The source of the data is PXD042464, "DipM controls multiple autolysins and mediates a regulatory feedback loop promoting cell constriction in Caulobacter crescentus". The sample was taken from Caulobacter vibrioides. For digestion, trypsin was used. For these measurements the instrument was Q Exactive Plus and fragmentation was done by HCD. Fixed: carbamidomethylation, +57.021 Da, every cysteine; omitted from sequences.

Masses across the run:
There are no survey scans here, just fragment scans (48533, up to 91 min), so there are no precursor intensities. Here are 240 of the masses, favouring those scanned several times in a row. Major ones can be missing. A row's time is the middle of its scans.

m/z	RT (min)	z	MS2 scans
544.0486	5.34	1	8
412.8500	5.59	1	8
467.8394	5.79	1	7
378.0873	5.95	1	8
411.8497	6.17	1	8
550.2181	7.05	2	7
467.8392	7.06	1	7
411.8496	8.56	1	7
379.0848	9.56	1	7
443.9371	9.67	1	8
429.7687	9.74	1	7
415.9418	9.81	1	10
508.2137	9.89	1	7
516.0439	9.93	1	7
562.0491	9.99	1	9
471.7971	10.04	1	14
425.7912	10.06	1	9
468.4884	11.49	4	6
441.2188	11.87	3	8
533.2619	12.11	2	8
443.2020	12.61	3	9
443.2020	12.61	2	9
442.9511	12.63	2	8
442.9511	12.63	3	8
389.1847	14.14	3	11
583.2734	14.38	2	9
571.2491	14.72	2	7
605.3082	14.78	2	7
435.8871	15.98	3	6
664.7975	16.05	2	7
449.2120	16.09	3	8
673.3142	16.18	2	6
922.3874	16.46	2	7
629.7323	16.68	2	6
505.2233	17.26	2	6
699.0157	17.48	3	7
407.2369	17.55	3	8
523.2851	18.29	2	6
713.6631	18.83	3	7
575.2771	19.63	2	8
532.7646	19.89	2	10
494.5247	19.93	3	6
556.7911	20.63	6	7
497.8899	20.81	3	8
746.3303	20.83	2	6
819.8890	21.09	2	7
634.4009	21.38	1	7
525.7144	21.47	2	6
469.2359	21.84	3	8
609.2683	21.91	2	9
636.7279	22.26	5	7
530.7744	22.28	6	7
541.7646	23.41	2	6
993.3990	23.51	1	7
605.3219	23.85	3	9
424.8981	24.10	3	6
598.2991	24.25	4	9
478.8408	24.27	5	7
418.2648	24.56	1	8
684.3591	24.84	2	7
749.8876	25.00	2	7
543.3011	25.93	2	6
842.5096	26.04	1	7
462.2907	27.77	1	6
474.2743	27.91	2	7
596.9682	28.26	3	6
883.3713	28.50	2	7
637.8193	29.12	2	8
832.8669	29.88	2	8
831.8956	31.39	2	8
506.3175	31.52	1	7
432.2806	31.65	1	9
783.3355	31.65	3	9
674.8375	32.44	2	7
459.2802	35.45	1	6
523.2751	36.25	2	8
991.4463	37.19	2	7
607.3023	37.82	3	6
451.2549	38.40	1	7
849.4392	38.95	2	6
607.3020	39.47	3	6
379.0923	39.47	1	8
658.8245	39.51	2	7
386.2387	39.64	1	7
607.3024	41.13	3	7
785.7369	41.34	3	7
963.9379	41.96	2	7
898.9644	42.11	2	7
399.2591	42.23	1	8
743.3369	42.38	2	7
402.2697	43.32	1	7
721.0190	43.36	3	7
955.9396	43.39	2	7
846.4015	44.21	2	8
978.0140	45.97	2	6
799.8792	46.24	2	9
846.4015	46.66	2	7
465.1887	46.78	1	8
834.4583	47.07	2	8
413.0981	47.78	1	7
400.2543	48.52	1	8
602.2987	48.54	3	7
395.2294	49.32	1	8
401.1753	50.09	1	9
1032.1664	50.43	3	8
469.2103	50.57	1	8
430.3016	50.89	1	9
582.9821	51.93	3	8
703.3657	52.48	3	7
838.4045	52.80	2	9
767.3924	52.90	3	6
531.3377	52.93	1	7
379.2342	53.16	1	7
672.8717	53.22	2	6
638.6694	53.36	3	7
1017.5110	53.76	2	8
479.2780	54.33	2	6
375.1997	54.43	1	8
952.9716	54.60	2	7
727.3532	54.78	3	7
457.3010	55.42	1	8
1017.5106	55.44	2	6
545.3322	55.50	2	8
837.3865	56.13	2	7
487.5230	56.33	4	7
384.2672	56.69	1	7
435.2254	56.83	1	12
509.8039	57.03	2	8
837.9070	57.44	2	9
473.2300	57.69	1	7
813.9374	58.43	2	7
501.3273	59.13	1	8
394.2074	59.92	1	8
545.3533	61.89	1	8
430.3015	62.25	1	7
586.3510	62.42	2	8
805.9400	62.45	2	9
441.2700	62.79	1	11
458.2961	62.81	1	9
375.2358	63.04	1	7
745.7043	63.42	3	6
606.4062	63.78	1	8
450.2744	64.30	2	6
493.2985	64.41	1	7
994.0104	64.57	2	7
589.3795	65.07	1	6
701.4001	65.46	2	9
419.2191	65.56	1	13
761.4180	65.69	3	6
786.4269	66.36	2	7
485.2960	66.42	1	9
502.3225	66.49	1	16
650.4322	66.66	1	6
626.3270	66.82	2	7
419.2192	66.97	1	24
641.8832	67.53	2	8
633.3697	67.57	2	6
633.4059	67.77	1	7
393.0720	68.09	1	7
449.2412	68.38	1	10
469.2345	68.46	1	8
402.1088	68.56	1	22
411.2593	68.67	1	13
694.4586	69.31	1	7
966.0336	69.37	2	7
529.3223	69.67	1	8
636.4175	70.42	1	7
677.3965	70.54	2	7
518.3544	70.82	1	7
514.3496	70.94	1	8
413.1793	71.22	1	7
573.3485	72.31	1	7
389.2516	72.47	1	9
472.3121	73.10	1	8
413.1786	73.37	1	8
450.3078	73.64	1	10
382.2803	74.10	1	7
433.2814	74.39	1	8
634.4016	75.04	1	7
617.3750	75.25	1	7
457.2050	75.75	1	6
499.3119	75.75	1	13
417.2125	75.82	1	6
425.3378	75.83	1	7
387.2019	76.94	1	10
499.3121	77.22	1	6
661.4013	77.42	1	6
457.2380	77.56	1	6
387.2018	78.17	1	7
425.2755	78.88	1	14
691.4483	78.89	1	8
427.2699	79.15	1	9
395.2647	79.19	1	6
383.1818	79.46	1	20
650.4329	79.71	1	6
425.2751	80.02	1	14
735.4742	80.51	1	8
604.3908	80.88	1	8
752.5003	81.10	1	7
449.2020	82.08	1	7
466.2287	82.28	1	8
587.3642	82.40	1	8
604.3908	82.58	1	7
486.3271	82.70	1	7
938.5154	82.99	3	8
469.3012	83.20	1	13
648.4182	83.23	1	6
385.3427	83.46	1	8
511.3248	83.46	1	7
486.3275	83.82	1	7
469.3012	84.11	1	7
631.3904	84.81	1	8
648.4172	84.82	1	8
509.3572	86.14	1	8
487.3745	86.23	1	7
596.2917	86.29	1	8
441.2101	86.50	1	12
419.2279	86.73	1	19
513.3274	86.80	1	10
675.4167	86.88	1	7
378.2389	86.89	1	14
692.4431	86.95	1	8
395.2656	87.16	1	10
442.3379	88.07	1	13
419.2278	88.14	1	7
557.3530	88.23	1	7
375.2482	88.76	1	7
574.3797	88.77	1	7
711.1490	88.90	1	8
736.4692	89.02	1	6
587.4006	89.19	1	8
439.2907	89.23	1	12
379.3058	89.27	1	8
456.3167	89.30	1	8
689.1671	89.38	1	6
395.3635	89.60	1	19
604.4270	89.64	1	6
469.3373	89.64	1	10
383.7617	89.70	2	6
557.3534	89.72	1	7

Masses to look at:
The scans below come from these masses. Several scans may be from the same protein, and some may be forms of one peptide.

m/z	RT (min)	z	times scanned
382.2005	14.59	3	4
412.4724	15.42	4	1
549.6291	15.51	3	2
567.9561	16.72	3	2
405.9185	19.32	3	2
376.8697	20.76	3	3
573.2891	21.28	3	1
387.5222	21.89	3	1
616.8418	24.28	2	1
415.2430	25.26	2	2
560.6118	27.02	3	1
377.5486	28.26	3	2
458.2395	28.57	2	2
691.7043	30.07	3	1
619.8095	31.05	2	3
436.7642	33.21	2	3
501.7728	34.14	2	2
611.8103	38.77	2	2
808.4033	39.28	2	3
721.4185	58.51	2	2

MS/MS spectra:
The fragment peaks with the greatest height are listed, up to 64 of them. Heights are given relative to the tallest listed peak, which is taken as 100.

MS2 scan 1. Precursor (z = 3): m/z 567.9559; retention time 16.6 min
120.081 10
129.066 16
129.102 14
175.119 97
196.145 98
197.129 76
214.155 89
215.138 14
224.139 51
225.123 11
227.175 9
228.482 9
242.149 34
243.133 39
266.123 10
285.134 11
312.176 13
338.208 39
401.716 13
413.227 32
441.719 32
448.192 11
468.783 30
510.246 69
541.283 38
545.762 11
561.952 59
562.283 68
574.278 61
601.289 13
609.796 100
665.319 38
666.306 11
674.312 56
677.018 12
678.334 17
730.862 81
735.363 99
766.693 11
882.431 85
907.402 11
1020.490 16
Top candidate: QLLEAGAHFGHQTHR
Match confidence: very high
Peak labels: 120.081: immonium F | 129.066: internal AG | 175.119: y_1 | 214.155: a_2 | 215.138: internal LE-CO | 224.139: b_2-H2O | 225.123: b_2-NH3 | 227.175: internal LL | 242.149: b_2 | 243.133: internal LE | 266.123: internal HQ | 285.134: internal HF | 312.176: y_2 | 338.208: b_3-NH3 | 401.716: b_8-H2O 2+ | 413.227: y_3 | 441.719: y_7 2+ | 510.246: y_8 2+ | 541.283: y_4 | 545.762: y_9 2+ | 561.952: p-H2O 3+ | 562.283: p-NH3 3+ | 574.278: y_10 2+ | 601.289: y_11-NH3 2+ | 609.796: y_11 2+ | 674.312: y_12 2+ | 730.862: y_13 2+ | 735.363: y_6 | 882.431: y_7

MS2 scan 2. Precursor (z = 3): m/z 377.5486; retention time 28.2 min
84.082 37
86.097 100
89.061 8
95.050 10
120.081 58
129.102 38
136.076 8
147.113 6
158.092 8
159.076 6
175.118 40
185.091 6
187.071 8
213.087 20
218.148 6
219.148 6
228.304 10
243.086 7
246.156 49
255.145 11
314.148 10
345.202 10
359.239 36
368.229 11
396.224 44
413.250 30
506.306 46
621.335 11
Top candidate: KLGNPDFLAR
Match confidence: very high
Peak labels: 84.082: immonium K-NH3 | 86.097: immonium L/I | 120.081: immonium F | 158.092: y_1-NH3 | 175.118: y_1 | 185.091: internal PD-CO | 213.087: internal PD | 246.156: y_2 | 359.239: y_3 | 396.224: b_4-NH3 | 413.250: b_4 | 506.306: y_4 | 621.335: y_5

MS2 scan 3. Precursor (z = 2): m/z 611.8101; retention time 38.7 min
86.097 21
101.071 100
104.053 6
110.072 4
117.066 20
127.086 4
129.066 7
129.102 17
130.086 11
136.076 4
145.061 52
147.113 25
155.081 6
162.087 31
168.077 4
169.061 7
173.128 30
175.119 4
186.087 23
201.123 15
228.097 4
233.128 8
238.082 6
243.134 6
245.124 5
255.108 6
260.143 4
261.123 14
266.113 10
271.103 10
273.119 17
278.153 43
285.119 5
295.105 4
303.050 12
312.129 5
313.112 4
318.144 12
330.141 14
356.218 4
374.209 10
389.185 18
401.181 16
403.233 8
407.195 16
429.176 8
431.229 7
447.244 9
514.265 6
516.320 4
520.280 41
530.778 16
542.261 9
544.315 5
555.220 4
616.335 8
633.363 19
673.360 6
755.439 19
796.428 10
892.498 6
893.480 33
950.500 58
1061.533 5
Top candidate: SGQGPYILEMK
Match confidence: very high
Peak labels: 86.097: immonium L/I | 101.071: immonium Q | 104.053: immonium M | 117.066: a_2 | 127.086: internal GP-CO | 129.102: y_1-H2O | 130.086: y_1-NH3 | 136.076: immonium Y | 145.061: b_2 | 147.113: y_1 | 155.081: internal GP | 186.087: internal GQ | 243.134: internal LE | 245.124: a_3 | 255.108: b_3-H2O | 260.143: y_2-H2O | 261.123: y_2-NH3 | 273.119: b_3 | 278.153: y_2 | 312.129: b_4-H2O | 313.112: b_4-NH3 | 318.144: internal GPY | 330.141: b_4 | 356.218: internal ILE | 374.209: internal PYI | 389.185: y_3-H2O | 407.195: y_3 | 431.229: internal GPYI | 447.244: y_7 2+ | 520.280: y_4 | 530.778: y_9-H2O 2+ | 616.335: y_5-NH3 | 633.363: y_5 | 796.428: y_6 | 893.480: y_7 | 950.500: y_8 | 1061.533: y_9-NH3

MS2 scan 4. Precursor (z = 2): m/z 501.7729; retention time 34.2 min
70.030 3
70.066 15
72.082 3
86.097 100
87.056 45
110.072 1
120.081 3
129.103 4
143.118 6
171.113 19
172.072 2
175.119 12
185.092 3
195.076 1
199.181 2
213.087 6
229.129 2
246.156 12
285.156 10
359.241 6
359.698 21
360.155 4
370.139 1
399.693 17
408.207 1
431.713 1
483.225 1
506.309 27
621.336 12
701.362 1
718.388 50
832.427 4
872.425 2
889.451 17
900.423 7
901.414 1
Relative to scan 2, the neutral mass is about 128.09 Da lighter. The peaks in common include scan 2's y_1, y_2, y_3, y_4 and y_5. Moved by the same mass: scan 2's b_4 to 285.156 (b_3 here).
Top candidate: LGNPDFLAR
Match confidence: very high
Peak labels: 70.066: immonium P | 86.097: immonium L/I | 87.056: immonium N | 120.081: immonium F | 143.118: a_2 | 171.113: b_2 | 172.072: internal GN | 175.119: y_1 | 185.092: internal PD-CO | 213.087: internal PD | 229.129: y_2-NH3 | 246.156: y_2 | 285.156: b_3 | 359.241: y_3 | 359.698: y_6 2+ | 360.155: internal PDF | 408.207: y_7-NH3 2+ | 506.309: y_4 | 621.336: y_5 | 701.362: y_6-NH3 | 718.388: y_6 | 832.427: y_7 | 872.425: y_8-NH3 | 889.451: y_8

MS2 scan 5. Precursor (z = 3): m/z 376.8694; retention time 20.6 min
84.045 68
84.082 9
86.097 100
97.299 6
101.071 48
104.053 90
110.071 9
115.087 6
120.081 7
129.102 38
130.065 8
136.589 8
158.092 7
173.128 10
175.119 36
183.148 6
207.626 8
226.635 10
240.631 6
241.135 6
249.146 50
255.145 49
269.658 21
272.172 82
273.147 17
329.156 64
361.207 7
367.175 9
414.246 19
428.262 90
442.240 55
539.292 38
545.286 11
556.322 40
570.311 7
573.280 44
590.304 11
Top candidate: GRDLMQGVPR
Match confidence: very high
Peak labels: 84.045: immonium Q-NH3 | 86.097: immonium L/I | 101.071: immonium Q | 104.053: immonium M | 136.589: y_2 2+ | 158.092: y_1-NH3 | 175.119: y_1 | 255.145: y_2-NH3 | 272.172: y_2 | 329.156: b_3 | 414.246: a_4 | 428.262: y_4 | 442.240: b_4 | 539.292: y_5-NH3 | 545.286: a_5 | 556.322: y_5 | 573.280: b_5

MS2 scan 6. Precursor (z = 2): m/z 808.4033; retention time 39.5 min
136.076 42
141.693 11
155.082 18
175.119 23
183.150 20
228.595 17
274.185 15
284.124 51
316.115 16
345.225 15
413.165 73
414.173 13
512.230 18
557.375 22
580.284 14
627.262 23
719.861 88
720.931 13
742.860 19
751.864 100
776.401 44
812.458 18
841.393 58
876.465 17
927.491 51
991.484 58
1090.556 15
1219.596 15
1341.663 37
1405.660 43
Top candidate: IPGEEVDGM[+15.9949]DVIAVR
Match confidence: very high
Peak labels: 175.119: y_1 | 183.150: a_2 | 274.185: y_2 | 284.124: internal PGE | 316.115: internal GEE | 345.225: y_3 | 413.165: internal PGEE | 557.375: y_5 | 627.262: internal PGEEVD | 719.861: y_14-CH4SO 2+ | 742.860: y_14-H2O 2+ | 751.864: y_14 2+ | 776.401: p-CH4SO 2+ | 812.458: y_8-CH4SO | 876.465: y_8 | 927.491: y_9-CH4SO | 991.484: y_9 | 1090.556: y_10 | 1219.596: y_11 | 1341.663: y_13-CH4SO | 1405.660: y_13

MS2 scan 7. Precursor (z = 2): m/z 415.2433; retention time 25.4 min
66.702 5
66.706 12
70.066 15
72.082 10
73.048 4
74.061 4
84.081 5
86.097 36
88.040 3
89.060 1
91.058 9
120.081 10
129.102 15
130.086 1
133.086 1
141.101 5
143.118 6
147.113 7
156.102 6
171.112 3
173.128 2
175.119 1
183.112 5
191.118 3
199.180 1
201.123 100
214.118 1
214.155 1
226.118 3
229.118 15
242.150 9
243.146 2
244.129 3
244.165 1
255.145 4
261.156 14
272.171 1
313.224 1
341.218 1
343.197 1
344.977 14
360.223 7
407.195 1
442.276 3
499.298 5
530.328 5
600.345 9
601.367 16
Top candidate: DIAGIVNK
Match confidence: very high
Peak labels: 72.082: immonium V | 84.081: immonium K-NH3 | 86.097: immonium L/I | 88.040: a_1 | 129.102: y_1-H2O | 130.086: y_1-NH3 | 143.118: internal GI-CO | 147.113: y_1 | 171.112: internal GI | 201.123: a_2 | 214.118: internal VN | 229.118: b_2 | 242.150: internal IAG | 243.146: y_2-H2O | 244.129: y_2-NH3 | 261.156: y_2 | 341.218: internal AGIV | 343.197: y_3-NH3 | 360.223: y_3 | 530.328: y_5 | 601.367: y_6

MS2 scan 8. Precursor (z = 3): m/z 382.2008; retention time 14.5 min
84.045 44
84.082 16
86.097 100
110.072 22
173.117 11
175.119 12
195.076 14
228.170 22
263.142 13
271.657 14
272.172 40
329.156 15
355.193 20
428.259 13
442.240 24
Relative to scan 5, this peptide measures about 15.99 Da heavier. Recurring here: scan 5's b_3, b_4, y_1, y_2 and y_4.
Top candidate: GRDLM[+15.9949]QGVPR
Match confidence: very high
Peak labels: 84.045: immonium Q-NH3 | 86.097: immonium L/I | 175.119: y_1 | 272.172: y_2 | 329.156: b_3 | 428.259: y_4 | 442.240: b_4

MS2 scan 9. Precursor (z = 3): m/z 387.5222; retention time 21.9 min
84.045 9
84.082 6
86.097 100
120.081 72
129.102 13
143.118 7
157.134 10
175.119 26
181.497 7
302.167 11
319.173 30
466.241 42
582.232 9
Top candidate: M[+15.9949]DRYIFGSR
Match confidence: very high
Peak labels: 86.097: immonium L/I | 120.081: immonium F | 175.119: y_1 | 319.173: y_3 | 466.241: y_4 | 582.232: b_4

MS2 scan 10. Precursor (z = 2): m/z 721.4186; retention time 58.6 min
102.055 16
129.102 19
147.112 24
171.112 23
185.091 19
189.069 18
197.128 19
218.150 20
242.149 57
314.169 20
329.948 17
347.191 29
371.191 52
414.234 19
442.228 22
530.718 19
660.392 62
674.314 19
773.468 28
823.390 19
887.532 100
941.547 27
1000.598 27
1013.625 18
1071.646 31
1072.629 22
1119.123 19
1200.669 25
Top candidate: AGLEAINILTVEAK
Match confidence: very high
Peak labels: 102.055: immonium E | 129.102: y_1-H2O | 147.112: y_1 | 171.112: internal GL | 218.150: y_2 | 242.149: b_3 | 314.169: internal LEA | 347.191: y_3 | 371.191: b_4 | 414.234: a_5 | 442.228: b_5 | 660.392: y_6 | 773.468: y_7 | 1000.598: y_9 | 1071.646: y_10 | 1200.669: y_11

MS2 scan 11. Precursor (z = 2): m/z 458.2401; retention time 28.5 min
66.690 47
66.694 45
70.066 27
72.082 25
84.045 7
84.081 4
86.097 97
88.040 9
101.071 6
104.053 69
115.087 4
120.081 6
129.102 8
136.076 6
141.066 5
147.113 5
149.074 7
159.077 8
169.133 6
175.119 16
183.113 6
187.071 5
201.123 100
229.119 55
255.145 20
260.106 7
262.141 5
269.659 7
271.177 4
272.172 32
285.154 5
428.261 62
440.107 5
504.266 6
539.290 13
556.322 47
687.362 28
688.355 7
Compared with scan 5, the neutral mass is about 213.12 Da lighter. The peaks in common include that scan's y_1, y_2, y_4 and y_5. Shifted by that mass: scan 5's b_4 to 229.119 (b_2 here).
Top candidate: DLMQGVPR
Match confidence: very high
Peak labels: 70.066: immonium P | 72.082: immonium V | 84.045: immonium Q-NH3 | 86.097: immonium L/I | 88.040: a_1 | 101.071: immonium Q | 104.053: immonium M | 175.119: y_1 | 201.123: a_2 | 229.119: b_2 | 255.145: y_2-NH3 | 260.106: internal MQ | 272.172: y_2 | 285.154: internal QGV | 428.261: y_4 | 539.290: y_5-NH3 | 556.322: y_5 | 687.362: y_6

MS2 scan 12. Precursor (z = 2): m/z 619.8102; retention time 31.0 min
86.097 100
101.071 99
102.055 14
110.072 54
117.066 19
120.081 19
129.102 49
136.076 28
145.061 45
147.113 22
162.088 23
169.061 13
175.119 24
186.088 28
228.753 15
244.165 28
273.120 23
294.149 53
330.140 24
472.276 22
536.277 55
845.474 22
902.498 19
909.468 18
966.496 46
Compared with scan 3, this peptide measures about 16.00 Da heavier. Shared peaks include scan 3's b_2, b_3, b_4 and y_1. Moved by the same mass: that scan's y_2 to 294.149, y_4 to 536.277, y_7 to 909.468, y_8 to 966.496.
Top candidate: SGQGPYILEM[+15.9949]K
Match confidence: very high
Peak labels: 86.097: immonium L/I | 101.071: immonium Q | 102.055: immonium E | 117.066: a_2 | 129.102: y_1-H2O | 136.076: immonium Y | 145.061: b_2 | 147.113: y_1 | 186.088: internal GQ | 273.120: b_3 | 294.149: y_2 | 330.140: b_4 | 472.276: y_4-CH4SO | 536.277: y_4 | 845.474: y_7-CH4SO | 902.498: y_8-CH4SO | 909.468: y_7 | 966.496: y_8

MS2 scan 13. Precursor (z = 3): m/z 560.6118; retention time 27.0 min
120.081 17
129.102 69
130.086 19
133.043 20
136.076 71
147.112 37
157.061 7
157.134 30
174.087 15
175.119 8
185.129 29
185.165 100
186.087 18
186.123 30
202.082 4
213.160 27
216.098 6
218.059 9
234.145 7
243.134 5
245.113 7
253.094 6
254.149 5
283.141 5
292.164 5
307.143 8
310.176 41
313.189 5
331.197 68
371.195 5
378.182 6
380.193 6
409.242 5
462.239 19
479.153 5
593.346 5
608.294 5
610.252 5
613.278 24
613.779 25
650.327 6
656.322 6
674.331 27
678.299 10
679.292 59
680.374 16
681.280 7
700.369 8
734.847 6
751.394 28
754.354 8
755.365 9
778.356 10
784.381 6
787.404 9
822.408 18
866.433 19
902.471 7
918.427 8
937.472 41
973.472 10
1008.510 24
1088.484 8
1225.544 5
Top candidate: LVIEHDDASGAYVYK
Match confidence: very high
Peak labels: 129.102: y_1-H2O | 130.086: y_1-NH3 | 136.076: immonium Y | 147.112: y_1 | 185.165: a_2 | 213.160: b_2 | 216.098: internal ASG | 292.164: y_2-H2O | 310.176: y_2 | 380.193: internal IEH | 409.242: y_3 | 613.278: y_11 2+ | 613.779: y_11 2+ iso1 | 700.369: y_6 | 787.404: y_7 | 822.408: b_7 | 973.472: y_9 | 1088.484: y_10 | 1225.544: y_11
Looks chimeric with: IAADASALYAR [z=2] - 175.119: y_1 | 185.129: b_2 | 371.195: b_4 | 680.374: y_6 | 866.433: y_8 | 937.472: y_9 | 1008.510: y_10

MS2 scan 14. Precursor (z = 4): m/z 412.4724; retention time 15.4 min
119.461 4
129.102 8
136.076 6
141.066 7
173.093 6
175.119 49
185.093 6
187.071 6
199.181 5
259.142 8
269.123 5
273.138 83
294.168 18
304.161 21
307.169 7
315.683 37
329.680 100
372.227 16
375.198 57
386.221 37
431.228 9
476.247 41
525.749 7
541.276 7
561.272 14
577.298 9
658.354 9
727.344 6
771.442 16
Top candidate: RHHNLLIGETTAER
Match confidence: very high
Peak labels: 173.093: internal TA | 175.119: y_1 | 187.071: internal GE | 273.138: b_4 2+ | 294.168: b_2 | 304.161: y_2 | 329.680: b_5 2+ | 375.198: y_3 | 386.221: b_6 2+ | 431.228: b_3 | 476.247: y_4 | 577.298: y_5 | 658.354: b_5 | 771.442: b_6

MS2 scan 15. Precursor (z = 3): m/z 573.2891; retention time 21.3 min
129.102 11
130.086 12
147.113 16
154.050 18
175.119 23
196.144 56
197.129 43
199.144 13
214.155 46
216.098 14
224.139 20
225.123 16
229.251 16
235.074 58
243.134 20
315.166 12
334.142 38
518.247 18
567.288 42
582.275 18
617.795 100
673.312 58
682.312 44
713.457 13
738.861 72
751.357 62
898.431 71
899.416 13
Top candidate: QLLEAGAHFGH[+15.9949]QTHR
Match confidence: very low
Not ruled out: QLLEAGAHFGHQTH[+15.9949]R, very low
Localization is not certain.
Peak labels (first sequence): 175.119: y_1 | 214.155: a_2 | 224.139: b_2-H2O | 225.123: b_2-NH3 | 243.134: internal LE | 518.247: y_8 2+ | 567.288: p-H2O 3+ | 582.275: y_10 2+ | 617.795: y_11 2+ | 673.312: y_12-H2O 2+ | 682.312: y_12 2+ | 738.861: y_13 2+ | 751.357: y_6 | 898.431: y_7

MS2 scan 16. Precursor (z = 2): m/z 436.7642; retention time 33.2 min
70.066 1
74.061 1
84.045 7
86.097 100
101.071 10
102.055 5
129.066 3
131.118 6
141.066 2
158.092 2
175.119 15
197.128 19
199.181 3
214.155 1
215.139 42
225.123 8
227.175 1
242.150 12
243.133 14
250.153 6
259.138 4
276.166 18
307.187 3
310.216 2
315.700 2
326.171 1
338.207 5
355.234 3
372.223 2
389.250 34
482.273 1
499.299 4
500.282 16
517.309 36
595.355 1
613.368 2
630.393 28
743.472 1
Top candidate: ELLQLTR
Match confidence: very high
Peak labels: 74.061: immonium T | 84.045: immonium E-H2O | 86.097: immonium L/I | 101.071: immonium Q | 102.055: a_1 | 158.092: y_1-NH3 | 175.119: y_1 | 199.181: internal LL-CO | 214.155: internal LQ-CO | 215.139: a_2 | 225.123: b_2-H2O | 227.175: internal LL | 242.150: internal LQ | 243.133: b_2 | 250.153: y_4-H2O 2+ | 259.138: y_2-NH3 | 276.166: y_2 | 307.187: y_5-NH3 2+ | 315.700: y_5 2+ | 338.207: b_3-H2O | 355.234: internal LLQ | 372.223: y_3-NH3 | 389.250: y_3 | 499.299: y_4-H2O | 500.282: y_4-NH3 | 517.309: y_4 | 613.368: y_5-NH3 | 630.393: y_5 | 743.472: y_6

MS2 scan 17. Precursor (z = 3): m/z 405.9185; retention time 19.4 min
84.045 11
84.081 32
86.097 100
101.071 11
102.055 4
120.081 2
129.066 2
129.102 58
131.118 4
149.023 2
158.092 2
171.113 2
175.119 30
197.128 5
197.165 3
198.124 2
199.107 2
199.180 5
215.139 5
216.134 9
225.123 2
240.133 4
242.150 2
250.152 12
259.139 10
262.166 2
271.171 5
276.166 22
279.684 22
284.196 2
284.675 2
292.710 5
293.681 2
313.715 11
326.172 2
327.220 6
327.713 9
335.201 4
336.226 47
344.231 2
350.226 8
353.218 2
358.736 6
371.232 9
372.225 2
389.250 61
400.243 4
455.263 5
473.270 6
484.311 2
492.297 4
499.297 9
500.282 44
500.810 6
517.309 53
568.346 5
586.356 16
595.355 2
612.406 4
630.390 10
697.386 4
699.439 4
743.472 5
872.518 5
Relative to scan 16, this peptide measures about 343.22 Da heavier. Recurring here: scan 16's y_1, y_2, y_3, y_4, y_5 and y_6. Shifted by that mass: that scan's b_2 to 586.356 (b_5 here).
Top candidate: SKKELLQLTR
Match confidence: very high
Peak labels: 84.045: immonium E-H2O | 84.081: immonium K-NH3 | 86.097: immonium L/I | 101.071: immonium Q | 102.055: immonium E | 158.092: y_1-NH3 | 175.119: y_1 | 197.128: internal LT-H2O | 198.124: b_2-H2O | 199.107: b_2-NH3 | 215.139: internal LT | 216.134: b_2 | 242.150: internal LQ | 250.152: y_4-H2O 2+ | 259.139: y_2-NH3 | 276.166: y_2 | 284.675: b_5-H2O 2+ | 293.681: b_5 2+ | 344.231: b_3 | 350.226: b_6 2+ | 353.218: internal KEL-H2O | 371.232: internal KEL | 372.225: y_3-NH3 | 389.250: y_3 | 400.243: p-NH3 3+ | 455.263: b_4-H2O | 473.270: b_4 | 484.311: internal KELL | 492.297: y_8-NH3 2+ | 499.297: y_4-H2O | 500.282: y_4-NH3 | 500.810: y_8 2+ | 517.309: y_4 | 568.346: b_5-H2O | 586.356: b_5 | 630.390: y_5 | 699.439: b_6 | 743.472: y_6 | 872.518: y_7

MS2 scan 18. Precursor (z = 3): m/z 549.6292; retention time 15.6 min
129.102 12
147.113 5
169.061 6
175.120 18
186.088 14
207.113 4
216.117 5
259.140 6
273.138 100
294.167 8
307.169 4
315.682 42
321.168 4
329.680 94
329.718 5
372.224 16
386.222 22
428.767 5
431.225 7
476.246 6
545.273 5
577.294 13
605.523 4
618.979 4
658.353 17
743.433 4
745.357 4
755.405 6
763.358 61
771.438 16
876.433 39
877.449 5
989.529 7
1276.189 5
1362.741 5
Same neutral mass as scan 14, in a different charge state and at about the same time. Shared peaks include scan 14's b_4 2+, b_5, b_5 2+, b_6, b_6 2+, y_1, y_4 and y_5.
Top candidate: RHHNLLIGETTAER
Match confidence: very high
Peak labels: 175.120: y_1 | 207.113: b_3-H2O 2+ | 216.117: b_3 2+ | 273.138: b_4 2+ | 294.167: b_2 | 321.168: b_5-NH3 2+ | 329.680: b_5 2+ | 386.222: b_6 2+ | 431.225: b_3 | 476.246: y_4 | 545.273: b_4 | 577.294: y_5 | 658.353: b_5 | 763.358: y_7 | 771.438: b_6 | 876.433: y_8 | 989.529: y_9

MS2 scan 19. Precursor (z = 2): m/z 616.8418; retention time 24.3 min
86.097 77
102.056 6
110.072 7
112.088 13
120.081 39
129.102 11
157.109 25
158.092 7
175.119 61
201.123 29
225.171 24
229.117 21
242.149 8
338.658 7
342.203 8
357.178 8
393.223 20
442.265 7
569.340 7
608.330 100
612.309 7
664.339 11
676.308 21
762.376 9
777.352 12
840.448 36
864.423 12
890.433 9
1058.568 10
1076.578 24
Top candidate: RIVAEAAEFAR
Match confidence: very high
Peak labels: 86.097: immonium L/I | 102.056: immonium E | 112.088: immonium R-NH3 | 120.081: immonium F | 157.109: y_1-H2O | 158.092: y_1-NH3 | 175.119: y_1 | 393.223: y_3 | 569.340: b_5 | 608.330: p-NH3 2+ | 664.339: y_6 | 840.448: b_8 | 864.423: y_8 | 1058.568: b_10 | 1076.578: y_10

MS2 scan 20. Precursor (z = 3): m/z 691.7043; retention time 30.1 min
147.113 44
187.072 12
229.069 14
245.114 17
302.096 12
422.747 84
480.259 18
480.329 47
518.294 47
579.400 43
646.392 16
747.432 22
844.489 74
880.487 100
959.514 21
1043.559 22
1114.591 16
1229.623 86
Top candidate: RIPIVADDYADPTKGSGAVK
Match confidence: very high
Peak labels: 147.113: y_1 | 187.072: internal AD | 302.096: internal ADD | 422.747: y_9 2+ | 480.259: y_10 2+ | 480.329: b_4 | 518.294: y_6 | 579.400: b_5 | 646.392: y_7 | 747.432: y_8 | 844.489: y_9 | 880.487: b_8 | 959.514: y_10 | 1043.559: b_9 | 1114.591: b_10 | 1229.623: b_11

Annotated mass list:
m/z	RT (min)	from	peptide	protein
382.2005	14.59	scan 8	GRDLM[+15.9949]QGVPR	mreB
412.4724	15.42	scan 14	RHHNLLIGETTAER	mreB
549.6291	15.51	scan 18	RHHNLLIGETTAER	mreB
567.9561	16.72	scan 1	QLLEAGAHFGHQTHR	rpsB
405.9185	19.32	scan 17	SKKELLQLTR	rpsB
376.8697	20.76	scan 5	GRDLMQGVPR	mreB
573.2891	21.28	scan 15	QLLEAGAHFGH[+15.9949]QTHR (only a guess)	rpsB, if the peptide is right
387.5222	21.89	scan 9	M[+15.9949]DRYIFGSR	rpsB
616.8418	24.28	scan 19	RIVAEAAEFAR	pdhA
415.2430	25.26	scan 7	DIAGIVNK	purQ
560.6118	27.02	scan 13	LVIEHDDASGAYVYK	FlaG superfamily protein (A0A0H3C860)
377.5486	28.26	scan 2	KLGNPDFLAR	valS
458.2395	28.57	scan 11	DLMQGVPR	mreB
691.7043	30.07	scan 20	RIPIVADDYADPTKGSGAVK	valS
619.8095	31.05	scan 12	SGQGPYILEM[+15.9949]K	pdhA
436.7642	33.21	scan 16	ELLQLTR	rpsB
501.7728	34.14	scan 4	LGNPDFLAR	valS
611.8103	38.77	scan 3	SGQGPYILEMK	pdhA
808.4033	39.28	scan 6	IPGEEVDGM[+15.9949]DVIAVR	pdhA
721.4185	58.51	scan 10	AGLEAINILTVEAK	valS

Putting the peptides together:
- Scans 1, 9, 16 and 17: 4 peptides of Small ribosomal subunit protein uS2 (rpsB, B8GWS3). These scans cover residues 10-24, 29-37 and 131-140 of its 268 residues. Scan 15 may belong here too.
- Scans 2, 4, 10 and 20: 4 peptides of Valine--tRNA ligase (valS, Q9A8N3). These scans cover residues 273-292, 308-321 and 863-872 of its 906 residues.
- Scans 3, 6, 12 and 19: 3 peptides of Pyruvate dehydrogenase E1 component subunit alpha (pdhA, A0A0H3C8U6). These scans cover residues 220-234, 246-256 and 313-323 of its 343 residues.
- Scans 5, 8, 11, 14 and 18: 3 peptides of Cell shape-determining protein MreB (mreB, A0A0H3C7V4). These scans cover residues 201-214 and 237-246 of its 347 residues.